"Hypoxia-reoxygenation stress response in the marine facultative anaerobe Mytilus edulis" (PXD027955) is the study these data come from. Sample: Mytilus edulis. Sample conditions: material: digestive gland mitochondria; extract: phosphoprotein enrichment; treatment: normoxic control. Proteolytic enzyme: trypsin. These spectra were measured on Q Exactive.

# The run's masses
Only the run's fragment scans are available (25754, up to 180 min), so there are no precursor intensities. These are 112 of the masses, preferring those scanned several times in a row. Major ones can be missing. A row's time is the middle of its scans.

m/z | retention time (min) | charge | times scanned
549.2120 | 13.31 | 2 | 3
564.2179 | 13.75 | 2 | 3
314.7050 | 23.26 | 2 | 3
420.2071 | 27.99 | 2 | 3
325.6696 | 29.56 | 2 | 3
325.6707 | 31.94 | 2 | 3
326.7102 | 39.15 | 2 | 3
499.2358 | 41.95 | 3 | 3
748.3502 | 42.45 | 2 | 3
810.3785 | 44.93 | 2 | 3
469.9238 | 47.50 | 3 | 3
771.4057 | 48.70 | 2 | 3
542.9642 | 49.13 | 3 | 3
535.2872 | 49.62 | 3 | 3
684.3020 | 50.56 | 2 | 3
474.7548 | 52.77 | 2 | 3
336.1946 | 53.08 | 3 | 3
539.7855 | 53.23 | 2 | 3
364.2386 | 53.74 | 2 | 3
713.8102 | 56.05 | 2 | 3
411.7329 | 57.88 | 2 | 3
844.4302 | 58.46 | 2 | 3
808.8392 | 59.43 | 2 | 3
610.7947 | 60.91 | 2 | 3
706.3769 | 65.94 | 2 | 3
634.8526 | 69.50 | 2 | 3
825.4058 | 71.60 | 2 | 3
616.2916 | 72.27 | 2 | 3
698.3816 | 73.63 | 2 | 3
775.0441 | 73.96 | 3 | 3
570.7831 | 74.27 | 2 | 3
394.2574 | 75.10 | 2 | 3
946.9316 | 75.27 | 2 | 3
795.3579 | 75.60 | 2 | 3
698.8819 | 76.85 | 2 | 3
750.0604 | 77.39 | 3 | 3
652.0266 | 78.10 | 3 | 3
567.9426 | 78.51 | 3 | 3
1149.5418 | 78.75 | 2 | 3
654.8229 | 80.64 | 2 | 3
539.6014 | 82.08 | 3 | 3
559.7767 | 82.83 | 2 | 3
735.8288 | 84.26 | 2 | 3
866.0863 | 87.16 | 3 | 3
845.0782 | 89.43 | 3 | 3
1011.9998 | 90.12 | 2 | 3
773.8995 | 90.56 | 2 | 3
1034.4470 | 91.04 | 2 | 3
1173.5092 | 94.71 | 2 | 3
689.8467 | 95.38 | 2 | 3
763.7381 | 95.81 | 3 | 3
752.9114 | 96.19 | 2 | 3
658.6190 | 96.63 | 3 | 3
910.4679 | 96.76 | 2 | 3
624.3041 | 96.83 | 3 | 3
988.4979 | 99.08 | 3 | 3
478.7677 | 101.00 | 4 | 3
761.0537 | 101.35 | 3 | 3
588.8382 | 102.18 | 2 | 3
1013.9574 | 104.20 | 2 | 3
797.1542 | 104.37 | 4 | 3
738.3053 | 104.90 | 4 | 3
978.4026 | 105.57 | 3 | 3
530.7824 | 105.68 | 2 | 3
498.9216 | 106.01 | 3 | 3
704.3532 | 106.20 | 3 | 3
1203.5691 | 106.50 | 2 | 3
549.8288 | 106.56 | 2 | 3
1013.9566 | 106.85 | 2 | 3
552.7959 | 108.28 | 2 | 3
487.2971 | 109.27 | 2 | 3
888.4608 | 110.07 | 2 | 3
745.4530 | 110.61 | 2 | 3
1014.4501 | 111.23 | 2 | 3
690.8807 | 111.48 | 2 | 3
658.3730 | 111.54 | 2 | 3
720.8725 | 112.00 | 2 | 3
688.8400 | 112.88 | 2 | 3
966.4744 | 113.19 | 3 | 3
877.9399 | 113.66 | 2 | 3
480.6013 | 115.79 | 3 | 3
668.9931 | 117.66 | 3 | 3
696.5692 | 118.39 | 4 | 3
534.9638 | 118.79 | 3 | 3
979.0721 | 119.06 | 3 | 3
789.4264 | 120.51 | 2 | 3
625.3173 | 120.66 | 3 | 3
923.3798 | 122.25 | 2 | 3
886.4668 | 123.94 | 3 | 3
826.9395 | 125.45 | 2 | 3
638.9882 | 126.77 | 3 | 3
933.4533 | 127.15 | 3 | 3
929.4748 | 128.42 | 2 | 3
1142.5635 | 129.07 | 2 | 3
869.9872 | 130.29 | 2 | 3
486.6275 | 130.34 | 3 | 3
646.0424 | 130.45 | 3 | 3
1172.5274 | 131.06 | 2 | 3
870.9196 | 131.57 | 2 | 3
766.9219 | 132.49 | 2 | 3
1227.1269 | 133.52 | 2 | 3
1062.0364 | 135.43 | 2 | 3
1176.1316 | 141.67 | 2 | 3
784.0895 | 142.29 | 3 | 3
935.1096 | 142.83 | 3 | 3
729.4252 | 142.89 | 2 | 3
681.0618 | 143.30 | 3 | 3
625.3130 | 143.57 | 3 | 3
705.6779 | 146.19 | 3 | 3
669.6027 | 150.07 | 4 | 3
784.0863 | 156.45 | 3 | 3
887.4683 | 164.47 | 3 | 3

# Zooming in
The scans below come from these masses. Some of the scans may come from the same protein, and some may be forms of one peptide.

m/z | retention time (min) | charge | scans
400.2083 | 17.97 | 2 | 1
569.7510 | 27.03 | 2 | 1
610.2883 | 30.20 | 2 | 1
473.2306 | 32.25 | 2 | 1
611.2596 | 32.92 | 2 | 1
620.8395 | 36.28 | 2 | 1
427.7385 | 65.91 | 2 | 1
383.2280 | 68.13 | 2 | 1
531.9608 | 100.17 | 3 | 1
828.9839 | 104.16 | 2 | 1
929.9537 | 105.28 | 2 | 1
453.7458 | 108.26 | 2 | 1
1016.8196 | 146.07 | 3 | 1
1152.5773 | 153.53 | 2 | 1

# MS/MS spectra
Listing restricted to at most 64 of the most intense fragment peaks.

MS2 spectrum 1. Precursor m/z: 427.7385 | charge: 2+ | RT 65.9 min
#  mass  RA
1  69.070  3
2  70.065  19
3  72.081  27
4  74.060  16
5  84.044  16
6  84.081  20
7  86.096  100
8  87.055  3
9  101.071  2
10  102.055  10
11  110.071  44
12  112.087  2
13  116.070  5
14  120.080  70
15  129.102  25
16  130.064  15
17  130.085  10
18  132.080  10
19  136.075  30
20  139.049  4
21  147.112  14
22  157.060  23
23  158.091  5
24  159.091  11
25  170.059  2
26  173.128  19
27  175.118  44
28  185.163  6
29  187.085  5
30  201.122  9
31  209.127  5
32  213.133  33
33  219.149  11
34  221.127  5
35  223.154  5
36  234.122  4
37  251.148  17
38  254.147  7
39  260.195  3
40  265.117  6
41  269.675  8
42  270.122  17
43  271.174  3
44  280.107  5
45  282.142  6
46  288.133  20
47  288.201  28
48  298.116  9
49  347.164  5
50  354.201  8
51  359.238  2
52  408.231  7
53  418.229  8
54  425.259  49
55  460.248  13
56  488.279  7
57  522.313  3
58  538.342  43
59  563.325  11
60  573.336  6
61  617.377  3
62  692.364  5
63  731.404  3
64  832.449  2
Best candidate: unassigned

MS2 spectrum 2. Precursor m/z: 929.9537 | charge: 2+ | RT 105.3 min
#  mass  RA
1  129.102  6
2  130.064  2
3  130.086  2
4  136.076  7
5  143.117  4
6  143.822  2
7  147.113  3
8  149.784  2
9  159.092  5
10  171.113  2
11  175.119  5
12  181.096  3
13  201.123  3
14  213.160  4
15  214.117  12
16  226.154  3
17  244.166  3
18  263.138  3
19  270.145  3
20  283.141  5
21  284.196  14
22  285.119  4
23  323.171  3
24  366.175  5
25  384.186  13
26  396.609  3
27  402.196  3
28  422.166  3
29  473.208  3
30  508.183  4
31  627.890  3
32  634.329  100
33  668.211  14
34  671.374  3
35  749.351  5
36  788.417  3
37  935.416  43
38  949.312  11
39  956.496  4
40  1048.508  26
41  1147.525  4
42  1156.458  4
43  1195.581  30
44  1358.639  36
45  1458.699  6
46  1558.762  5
Best candidate: VNSTVYFIGEDPTFGGR
ID confidence: 99%
Labelled peaks: 175.119 (y1); 634.329 (y6); 749.351 (y7); 935.416 (y9); 1048.508 (y10); 1195.581 (y11); 1358.639 (y12); 1558.762 (y14); 214.117 (b2); 402.196 (b4); 283.141 (b3-H2O); 384.186 (b4-H2O); 143.117 (internal-IG-CO); 171.113 (internal-IG); 201.123 (internal-TV); 263.138 (internal-VY); 136.076 (Y immonium)

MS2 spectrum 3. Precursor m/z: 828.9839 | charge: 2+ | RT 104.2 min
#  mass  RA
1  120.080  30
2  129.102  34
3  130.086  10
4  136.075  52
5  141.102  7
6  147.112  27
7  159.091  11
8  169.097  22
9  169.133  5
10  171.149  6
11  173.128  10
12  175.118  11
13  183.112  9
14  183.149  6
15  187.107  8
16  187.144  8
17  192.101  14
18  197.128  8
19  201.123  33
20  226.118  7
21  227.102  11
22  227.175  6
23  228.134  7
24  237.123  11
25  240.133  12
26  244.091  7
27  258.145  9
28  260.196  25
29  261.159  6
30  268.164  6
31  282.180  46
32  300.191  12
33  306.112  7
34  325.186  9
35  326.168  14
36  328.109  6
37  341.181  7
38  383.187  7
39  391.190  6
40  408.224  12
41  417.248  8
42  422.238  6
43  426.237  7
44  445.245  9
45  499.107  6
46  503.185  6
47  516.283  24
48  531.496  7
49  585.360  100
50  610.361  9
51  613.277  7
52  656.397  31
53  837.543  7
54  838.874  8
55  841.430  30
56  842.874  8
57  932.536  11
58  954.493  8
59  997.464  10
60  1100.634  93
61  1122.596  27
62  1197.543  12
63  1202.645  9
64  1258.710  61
Best candidate: ISVVGTPAYLAPEVLK
ID confidence: 99%
Labelled peaks: 147.112 (y1); 260.196 (y2); 585.360 (y5); 656.397 (y6); 932.536 (y8); 1100.634 (y10); 1258.710 (y12); 201.123 (b2); 300.191 (b3); 129.102 (y1-H2O); 130.086 (y1-NH3); 183.112 (b2-H2O); 282.180 (b3-H2O); 173.128 (a2); 141.102 (internal-PA-CO); 169.097 (internal-PA); 187.107 (internal-SV); 227.102 (internal-PE); 240.133 (internal-VGT-H2O); 258.145 (internal-VGT); 326.168 (internal-PEV); 445.245 (internal-PAYL); 516.283 (internal-PAYLA); 136.075 (Y immonium)

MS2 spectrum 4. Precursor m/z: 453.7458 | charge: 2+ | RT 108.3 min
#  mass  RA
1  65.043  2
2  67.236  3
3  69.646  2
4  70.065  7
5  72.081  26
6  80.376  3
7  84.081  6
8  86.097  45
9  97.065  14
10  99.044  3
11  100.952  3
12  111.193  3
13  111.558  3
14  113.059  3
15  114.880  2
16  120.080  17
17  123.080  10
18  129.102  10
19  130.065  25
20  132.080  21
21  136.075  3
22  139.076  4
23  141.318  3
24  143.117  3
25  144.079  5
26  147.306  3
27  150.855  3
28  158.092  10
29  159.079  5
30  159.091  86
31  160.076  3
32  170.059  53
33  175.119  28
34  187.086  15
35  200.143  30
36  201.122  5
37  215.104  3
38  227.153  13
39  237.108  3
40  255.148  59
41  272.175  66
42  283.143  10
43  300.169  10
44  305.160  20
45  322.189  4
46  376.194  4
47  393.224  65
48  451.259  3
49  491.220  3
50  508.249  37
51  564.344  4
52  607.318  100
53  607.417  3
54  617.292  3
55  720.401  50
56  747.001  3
Best candidate: WLVDAFR
ID confidence: 99%
Labelled peaks: 175.119 (y1); 322.189 (y2); 393.224 (y3); 508.249 (y4); 607.318 (y5); 720.401 (y6); 300.169 (b2); 158.092 (y1-NH3); 305.160 (y2-NH3); 376.194 (y3-NH3); 491.220 (y4-NH3); 272.175 (a2); 215.104 (internal-VD); 72.081 (V immonium); 86.097 (L/I immonium); 120.080 (F immonium); 159.091 (W immonium)

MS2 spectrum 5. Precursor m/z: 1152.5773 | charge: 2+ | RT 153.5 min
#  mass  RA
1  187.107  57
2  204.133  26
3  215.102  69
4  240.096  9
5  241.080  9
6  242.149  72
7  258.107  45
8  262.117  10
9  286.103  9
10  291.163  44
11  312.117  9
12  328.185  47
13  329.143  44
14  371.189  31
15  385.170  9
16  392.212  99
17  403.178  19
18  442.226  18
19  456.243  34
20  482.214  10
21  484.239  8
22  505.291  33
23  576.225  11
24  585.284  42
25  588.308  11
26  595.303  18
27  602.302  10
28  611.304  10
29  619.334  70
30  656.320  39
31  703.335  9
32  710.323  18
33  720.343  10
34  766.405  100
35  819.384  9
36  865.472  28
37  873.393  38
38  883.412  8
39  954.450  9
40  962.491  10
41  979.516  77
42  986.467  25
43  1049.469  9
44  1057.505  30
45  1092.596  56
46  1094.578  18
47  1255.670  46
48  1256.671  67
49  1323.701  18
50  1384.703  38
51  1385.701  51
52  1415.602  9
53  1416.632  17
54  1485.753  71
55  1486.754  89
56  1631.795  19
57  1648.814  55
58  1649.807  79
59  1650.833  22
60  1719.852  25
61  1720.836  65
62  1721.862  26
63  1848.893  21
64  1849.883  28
Best candidate: DVLQEAYTEYLNVFNITSGK
ID confidence: 99%
Labelled peaks: 204.133 (y2); 291.163 (y3); 392.212 (y4); 505.291 (y5); 619.334 (y6); 766.405 (y7); 865.472 (y8); 979.516 (y9); 1092.596 (y10); 1255.670 (y11); 1384.703 (y12); 1485.753 (y13); 1648.814 (y14); 1719.852 (y15); 1848.893 (y16); 215.102 (b2); 328.185 (b3); 456.243 (b4); 585.284 (b5); 656.320 (b6); 819.384 (b7); 1049.469 (b9); 962.491 (y9-NH3); 1631.795 (y14-NH3); 187.107 (a2); 240.096 (internal-QE-H2O); 242.149 (internal-LQ); 258.107 (internal-QE); 262.117 (internal-FN); 329.143 (internal-QEA); 371.189 (internal-LQE); 442.226 (internal-LQEA); 1256.671 (y11 isotope); 1385.701 (y12 isotope); 1486.754 (y13 isotope); 1649.807 (y14 isotope); 1849.883 (y16 isotope)

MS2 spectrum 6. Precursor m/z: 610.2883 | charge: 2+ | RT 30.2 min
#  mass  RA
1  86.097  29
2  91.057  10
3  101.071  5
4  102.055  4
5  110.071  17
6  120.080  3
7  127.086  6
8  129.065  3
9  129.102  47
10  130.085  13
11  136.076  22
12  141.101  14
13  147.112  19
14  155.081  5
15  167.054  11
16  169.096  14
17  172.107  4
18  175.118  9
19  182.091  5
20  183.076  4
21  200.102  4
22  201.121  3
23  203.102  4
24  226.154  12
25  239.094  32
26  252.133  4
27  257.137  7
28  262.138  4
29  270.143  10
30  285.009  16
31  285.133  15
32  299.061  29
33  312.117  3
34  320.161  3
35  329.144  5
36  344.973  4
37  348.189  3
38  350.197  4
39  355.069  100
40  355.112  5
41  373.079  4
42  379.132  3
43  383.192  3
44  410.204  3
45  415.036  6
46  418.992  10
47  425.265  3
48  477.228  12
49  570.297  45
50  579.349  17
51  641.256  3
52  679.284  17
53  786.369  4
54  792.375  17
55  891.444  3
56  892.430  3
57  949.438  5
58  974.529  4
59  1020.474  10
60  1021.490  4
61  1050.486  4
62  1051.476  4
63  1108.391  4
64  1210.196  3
Best candidate: QAEVLSDSQDK
ID confidence: 90%
Labelled peaks: 147.112 (y1); 262.138 (y2); 477.228 (y4); 679.284 (y6); 792.375 (y7); 891.444 (y8); 1020.474 (y9); 200.102 (b2); 329.144 (b3); 129.102 (y1-H2O); 130.085 (y1-NH3); 182.091 (b2-H2O); 183.076 (b2-NH3); 312.117 (b3-NH3); 410.204 (b4-H2O); 101.071 (a1); 172.107 (a2); 86.097 (L/I immonium); 102.055 (E immonium)

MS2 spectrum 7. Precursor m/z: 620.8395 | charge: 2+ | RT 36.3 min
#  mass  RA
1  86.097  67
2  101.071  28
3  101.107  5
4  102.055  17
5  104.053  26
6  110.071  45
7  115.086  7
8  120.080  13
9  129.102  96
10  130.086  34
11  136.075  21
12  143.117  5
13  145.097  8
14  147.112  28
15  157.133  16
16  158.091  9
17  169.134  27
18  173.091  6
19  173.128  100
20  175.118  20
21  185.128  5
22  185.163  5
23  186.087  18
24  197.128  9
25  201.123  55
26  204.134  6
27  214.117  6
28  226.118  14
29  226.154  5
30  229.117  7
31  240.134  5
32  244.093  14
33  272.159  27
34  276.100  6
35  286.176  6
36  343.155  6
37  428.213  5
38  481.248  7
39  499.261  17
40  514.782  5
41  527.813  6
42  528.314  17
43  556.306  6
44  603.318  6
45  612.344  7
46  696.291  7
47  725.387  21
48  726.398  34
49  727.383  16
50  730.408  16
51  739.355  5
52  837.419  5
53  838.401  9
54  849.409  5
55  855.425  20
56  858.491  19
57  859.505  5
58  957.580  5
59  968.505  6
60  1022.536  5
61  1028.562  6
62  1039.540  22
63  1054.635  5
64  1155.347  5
Best candidate: TVAIQDIHTNK selected as M+1
ID confidence: 99%
Labelled peaks: 147.112 (y1); 499.261 (y4); 612.344 (y5); 727.383 (y6); 855.425 (y7); 428.213 (y7^2); 968.505 (y8); 1039.540 (y9); 201.123 (b2); 272.159 (b3); 129.102 (y1-H2O); 130.086 (y1-NH3); 481.248 (y4-H2O); 837.419 (y7-H2O); 838.401 (y7-NH3); 1022.536 (y9-NH3); 173.128 (a2); 157.133 (internal-AI-CO); 185.128 (internal-AI); 229.117 (internal-DI); 244.093 (internal-QD); 86.097 (L/I immonium); 101.071 (Q immonium); 101.107 (K immonium); 110.071 (H immonium)

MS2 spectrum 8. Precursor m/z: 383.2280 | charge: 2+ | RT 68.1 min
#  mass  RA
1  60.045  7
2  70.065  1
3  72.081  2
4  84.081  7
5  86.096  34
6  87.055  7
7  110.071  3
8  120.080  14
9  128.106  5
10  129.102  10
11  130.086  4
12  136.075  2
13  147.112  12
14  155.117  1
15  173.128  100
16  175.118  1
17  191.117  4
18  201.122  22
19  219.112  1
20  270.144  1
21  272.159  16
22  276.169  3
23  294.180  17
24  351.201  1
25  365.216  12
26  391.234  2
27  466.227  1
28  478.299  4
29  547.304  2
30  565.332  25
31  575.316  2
Best candidate: SLSLAFK
ID confidence: 99%
Labelled peaks: 147.112 (y1); 294.180 (y2); 365.216 (y3); 478.299 (y4); 565.332 (y5); 201.122 (b2); 129.102 (y1-H2O); 130.086 (y1-NH3); 276.169 (y2-H2O); 270.144 (b3-H2O); 60.045 (a1); 173.128 (a2); 191.117 (internal-AF-CO); 219.112 (internal-AF); 272.159 (internal-SLA); 84.081 (K-NH3 immonium); 86.096 (L/I immonium); 120.080 (F immonium)

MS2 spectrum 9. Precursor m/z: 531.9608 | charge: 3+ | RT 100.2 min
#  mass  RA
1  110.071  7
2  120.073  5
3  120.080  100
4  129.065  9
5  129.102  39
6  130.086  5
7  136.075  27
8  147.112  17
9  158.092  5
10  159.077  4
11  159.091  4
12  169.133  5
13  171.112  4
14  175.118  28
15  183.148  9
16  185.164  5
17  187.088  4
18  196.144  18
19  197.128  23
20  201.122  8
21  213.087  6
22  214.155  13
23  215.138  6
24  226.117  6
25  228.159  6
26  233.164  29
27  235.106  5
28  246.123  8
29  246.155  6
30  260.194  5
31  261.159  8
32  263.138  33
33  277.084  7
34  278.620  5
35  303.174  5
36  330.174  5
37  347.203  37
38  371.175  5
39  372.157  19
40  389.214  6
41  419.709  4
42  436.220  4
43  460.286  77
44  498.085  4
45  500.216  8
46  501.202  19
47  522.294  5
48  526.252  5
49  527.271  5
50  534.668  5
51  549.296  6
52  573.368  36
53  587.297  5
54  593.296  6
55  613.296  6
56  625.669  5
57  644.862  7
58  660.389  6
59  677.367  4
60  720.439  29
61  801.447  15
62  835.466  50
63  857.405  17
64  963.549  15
Best candidate: none found

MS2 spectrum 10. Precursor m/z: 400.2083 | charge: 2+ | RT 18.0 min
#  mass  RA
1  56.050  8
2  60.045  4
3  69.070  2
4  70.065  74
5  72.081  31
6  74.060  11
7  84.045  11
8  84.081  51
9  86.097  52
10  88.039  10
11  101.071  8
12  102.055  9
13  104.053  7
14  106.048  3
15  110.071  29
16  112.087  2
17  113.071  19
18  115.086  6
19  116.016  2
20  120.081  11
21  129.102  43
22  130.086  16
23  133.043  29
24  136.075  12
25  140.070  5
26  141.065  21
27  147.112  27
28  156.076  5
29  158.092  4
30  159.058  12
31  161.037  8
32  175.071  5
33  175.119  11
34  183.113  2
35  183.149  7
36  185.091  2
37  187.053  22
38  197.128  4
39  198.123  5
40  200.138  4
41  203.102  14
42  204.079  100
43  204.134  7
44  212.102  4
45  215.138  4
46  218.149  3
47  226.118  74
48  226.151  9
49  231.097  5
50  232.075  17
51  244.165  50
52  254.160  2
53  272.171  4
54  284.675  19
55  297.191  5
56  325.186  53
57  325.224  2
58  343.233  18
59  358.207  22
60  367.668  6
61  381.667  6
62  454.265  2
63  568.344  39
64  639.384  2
Best candidate: C[+57.0215]APQVPK
ID confidence: 99%
Labelled peaks: 147.112 (y1); 244.165 (y2); 343.233 (y3); 568.344 (y5); 284.675 (y5^2); 639.384 (y6); 232.075 (b2); 129.102 (y1-H2O); 130.086 (y1-NH3); 325.224 (y3-H2O); 454.265 (y4-NH3); 133.043 (a1); 204.079 (a2); 325.186 (internal-PQV); 70.065 (P immonium); 72.081 (V immonium); 84.045 (Q-NH3 immonium); 84.081 (K-NH3 immonium); 101.071 (Q immonium)

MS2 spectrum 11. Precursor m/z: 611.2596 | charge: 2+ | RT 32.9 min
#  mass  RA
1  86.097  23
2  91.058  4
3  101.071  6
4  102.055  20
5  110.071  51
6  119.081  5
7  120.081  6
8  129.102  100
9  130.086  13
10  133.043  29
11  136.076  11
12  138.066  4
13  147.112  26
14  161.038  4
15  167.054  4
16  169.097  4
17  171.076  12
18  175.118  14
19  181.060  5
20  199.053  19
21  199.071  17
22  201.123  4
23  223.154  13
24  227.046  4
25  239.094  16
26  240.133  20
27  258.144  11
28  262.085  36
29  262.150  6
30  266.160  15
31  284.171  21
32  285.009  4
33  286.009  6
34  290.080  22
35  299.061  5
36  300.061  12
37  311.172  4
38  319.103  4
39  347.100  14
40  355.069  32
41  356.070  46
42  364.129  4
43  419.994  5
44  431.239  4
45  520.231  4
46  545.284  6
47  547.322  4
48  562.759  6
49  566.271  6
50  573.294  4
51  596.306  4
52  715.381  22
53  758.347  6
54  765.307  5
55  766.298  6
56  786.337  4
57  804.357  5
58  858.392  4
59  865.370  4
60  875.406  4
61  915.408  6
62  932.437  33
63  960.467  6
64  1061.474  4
Best candidate: C[+57.0215]EGC[+57.0215]GLNFHK
ID confidence: 99%
Labelled peaks: 147.112 (y1); 284.171 (y2); 431.239 (y3); 545.284 (y4); 715.381 (y6); 875.406 (y7); 932.437 (y8); 1061.474 (y9); 290.080 (b2); 347.100 (b3); 129.102 (y1-H2O); 130.086 (y1-NH3); 266.160 (y2-H2O); 858.392 (y7-NH3); 915.408 (y8-NH3); 133.043 (a1); 262.085 (a2); 319.103 (a3); 86.097 (L/I immonium); 102.055 (E immonium); 110.071 (H immonium); 120.081 (F immonium)

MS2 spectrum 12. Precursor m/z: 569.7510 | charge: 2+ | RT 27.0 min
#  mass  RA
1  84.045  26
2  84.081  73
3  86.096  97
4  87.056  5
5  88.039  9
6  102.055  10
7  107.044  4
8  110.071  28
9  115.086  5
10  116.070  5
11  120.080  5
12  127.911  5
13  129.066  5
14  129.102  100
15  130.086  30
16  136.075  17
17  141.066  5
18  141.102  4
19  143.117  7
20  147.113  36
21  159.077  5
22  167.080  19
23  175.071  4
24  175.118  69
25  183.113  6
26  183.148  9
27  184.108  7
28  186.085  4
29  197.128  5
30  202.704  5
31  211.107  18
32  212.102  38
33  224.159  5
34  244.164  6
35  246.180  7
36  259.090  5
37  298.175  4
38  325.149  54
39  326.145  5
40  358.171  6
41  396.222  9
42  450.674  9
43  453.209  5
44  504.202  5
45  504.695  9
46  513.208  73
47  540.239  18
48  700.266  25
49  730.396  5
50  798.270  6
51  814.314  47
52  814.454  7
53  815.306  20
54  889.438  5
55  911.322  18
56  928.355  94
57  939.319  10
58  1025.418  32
Best candidate: IPNNC[+57.0215]SYDR
ID confidence: 99%
Labelled peaks: 175.118 (y1); 453.209 (y3); 540.239 (y4); 700.266 (y5); 814.314 (y6); 928.355 (y7); 1025.418 (y8); 513.208 (y8^2); 911.322 (y7-NH3); 504.202 (y8-H2O^2); 504.695 (y8-NH3^2); 183.148 (a2); 184.108 (internal-PN-CO); 212.102 (internal-PN); 326.145 (internal-PNN); 86.096 (L/I immonium); 87.056 (N immonium); 88.039 (D immonium); 136.075 (Y immonium)

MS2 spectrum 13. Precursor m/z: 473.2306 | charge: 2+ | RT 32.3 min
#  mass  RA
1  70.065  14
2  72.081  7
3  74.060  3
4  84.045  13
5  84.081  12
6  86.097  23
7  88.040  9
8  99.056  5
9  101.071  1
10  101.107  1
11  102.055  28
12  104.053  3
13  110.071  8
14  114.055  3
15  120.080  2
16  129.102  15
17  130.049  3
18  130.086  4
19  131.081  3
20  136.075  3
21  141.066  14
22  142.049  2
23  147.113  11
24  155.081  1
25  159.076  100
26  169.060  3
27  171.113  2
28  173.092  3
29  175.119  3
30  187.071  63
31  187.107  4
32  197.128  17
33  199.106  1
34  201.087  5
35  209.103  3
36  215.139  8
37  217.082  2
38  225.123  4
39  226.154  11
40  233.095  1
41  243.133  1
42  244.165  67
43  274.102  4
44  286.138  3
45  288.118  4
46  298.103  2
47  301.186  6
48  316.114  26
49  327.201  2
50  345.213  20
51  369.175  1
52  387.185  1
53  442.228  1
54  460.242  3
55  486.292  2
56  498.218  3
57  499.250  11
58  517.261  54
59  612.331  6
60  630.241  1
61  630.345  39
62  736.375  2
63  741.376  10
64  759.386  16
Best candidate: DAEIGDTPK
ID confidence: 99%
Labelled peaks: 147.113 (y1); 244.165 (y2); 345.213 (y3); 460.242 (y4); 517.261 (y5); 630.345 (y6); 759.386 (y7); 187.071 (b2); 316.114 (b3); 129.102 (y1-H2O); 130.086 (y1-NH3); 226.154 (y2-H2O); 327.201 (y3-H2O); 442.228 (y4-H2O); 499.250 (y5-H2O); 612.331 (y6-H2O); 741.376 (y7-H2O); 169.060 (b2-H2O); 298.103 (b3-H2O); 88.040 (a1); 159.076 (a2); 288.118 (a3); 171.113 (internal-IG); 173.092 (internal-AE-CO); 199.106 (internal-TP); 201.087 (internal-AE); 215.139 (internal-EI-CO); 217.082 (internal-DT); 225.123 (internal-EI-H2O); 243.133 (internal-EI); 274.102 (internal-GDT); 286.138 (internal-IGD); 387.185 (internal-IGDT); 70.065 (P immonium); 74.060 (T immonium); 84.045 (E-H2O immonium); 84.081 (K-NH3 immonium); 86.097 (L/I immonium); 101.107 (K immonium); 102.055 (E immonium)

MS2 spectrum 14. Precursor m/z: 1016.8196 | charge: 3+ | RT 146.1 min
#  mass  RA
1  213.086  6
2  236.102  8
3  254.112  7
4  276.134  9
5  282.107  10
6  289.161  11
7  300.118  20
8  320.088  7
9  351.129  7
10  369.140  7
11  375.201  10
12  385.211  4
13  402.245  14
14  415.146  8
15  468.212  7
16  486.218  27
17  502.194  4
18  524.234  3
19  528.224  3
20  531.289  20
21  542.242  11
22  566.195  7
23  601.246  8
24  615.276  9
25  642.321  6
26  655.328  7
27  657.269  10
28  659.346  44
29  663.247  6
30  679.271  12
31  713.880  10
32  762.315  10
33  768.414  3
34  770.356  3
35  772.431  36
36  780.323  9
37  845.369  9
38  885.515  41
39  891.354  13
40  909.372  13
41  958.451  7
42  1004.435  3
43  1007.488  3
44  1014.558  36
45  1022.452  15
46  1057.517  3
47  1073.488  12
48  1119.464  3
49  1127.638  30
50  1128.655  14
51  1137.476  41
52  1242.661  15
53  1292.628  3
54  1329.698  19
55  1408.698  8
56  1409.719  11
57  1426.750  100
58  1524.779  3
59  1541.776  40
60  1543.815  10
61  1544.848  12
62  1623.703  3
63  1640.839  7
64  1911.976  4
Best candidate: VM[+15.9949]GDM[+15.9949]LTELDPSSVDPSDLELLQELNR
ID confidence: 99%
Labelled peaks: 289.161 (y2); 402.245 (y3); 531.289 (y4); 659.346 (y5); 772.431 (y6); 885.515 (y7); 1014.558 (y8); 1127.638 (y9); 1242.661 (y10); 1329.698 (y11); 1426.750 (y12); 713.880 (y12^2); 1541.776 (y13); 1640.839 (y14); 1911.976 (y17); 566.195 (b5); 679.271 (b6); 780.323 (b7); 909.372 (b8); 1022.452 (b9); 1137.476 (b10); 642.321 (y5-NH3); 1409.719 (y12-NH3); 502.194 (b5-CH4SO); 615.276 (b6-CH4SO); 762.315 (b7-H2O); 845.369 (b8-CH4SO); 891.354 (b8-H2O); 958.451 (b9-CH4SO); 1004.435 (b9-H2O); 1119.464 (b10-H2O); 276.134 (a3); 213.086 (internal-DP); 282.107 (internal-DPS-H2O); 300.118 (internal-DPS); 320.088 (internal-M[+15.9949]GD); 415.146 (internal-DPSD); 486.218 (internal-PSSVD); 542.242 (internal-PSDLE); 655.328 (internal-PSDLEL)

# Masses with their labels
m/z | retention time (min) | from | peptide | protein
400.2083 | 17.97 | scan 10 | C[+57.0215]APQVPK | Serine/threonine-protein kinase (A0A8S3VJV4)
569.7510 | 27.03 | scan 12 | IPNNC[+57.0215]SYDR | Serine/threonine-protein kinase (A0A8S3VJV4)
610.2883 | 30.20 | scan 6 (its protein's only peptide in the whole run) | QAEVLSDSQDK | TRAPPC12 (A0A8S3TB58) (rests on one peptide)
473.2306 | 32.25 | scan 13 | DAEIGDTPK | Uncharacterized protein (A0A8S3T4K1)
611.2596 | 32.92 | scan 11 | C[+57.0215]EGC[+57.0215]GLNFHK | Serine/threonine-protein kinase (A0A8S3VJV4)
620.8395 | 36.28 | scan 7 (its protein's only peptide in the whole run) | TVAIQDIHTNK selected as M+1 | a variant or close relative of Uncharacterized protein (A0A8S3QH95) (rests on one peptide)
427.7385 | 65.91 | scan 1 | unknown | -
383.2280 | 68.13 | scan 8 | SLSLAFK | Uncharacterized protein (A0A8S3T4K1)
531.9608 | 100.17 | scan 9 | unknown | -
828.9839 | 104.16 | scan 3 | ISVVGTPAYLAPEVLK | Serine/threonine-protein kinase (A0A8S3VJV4)
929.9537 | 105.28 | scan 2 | VNSTVYFIGEDPTFGGR | Serine/threonine-protein kinase (A0A8S3VJV4)
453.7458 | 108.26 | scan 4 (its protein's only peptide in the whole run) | WLVDAFR | a variant or close relative of Uncharacterized protein (A0A8S3QH95) (rests on one peptide)
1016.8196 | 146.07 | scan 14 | VM[+15.9949]GDM[+15.9949]LTELDPSSVDPSDLELLQELNR | TOM1-like protein 2,Target of Myb protein 1,TOM1-like protein 1 (A0A8S3UB76)
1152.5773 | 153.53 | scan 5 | DVLQEAYTEYLNVFNITSGK | Uncharacterized protein (A0A8S3T4K1)

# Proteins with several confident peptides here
- Scans 2, 3, 10, 11 and 12: 5 peptides of Serine/threonine-protein kinase (MEDL_68770, A0A8S3VJV4). These scans cover residues 135-144, 150-158, 280-286, 440-456 and 675-690 of its 842 residues.
- Scans 4 and 7: 2 peptides of Uncharacterized protein (MEDL_10631, A0A8S3QH95) or of its close relatives.
- Scans 5, 8 and 13: 3 peptides of Uncharacterized protein (MEDL_38907, A0A8S3T4K1). These scans cover residues 129-137, 181-187 and 197-216 of its 313 residues.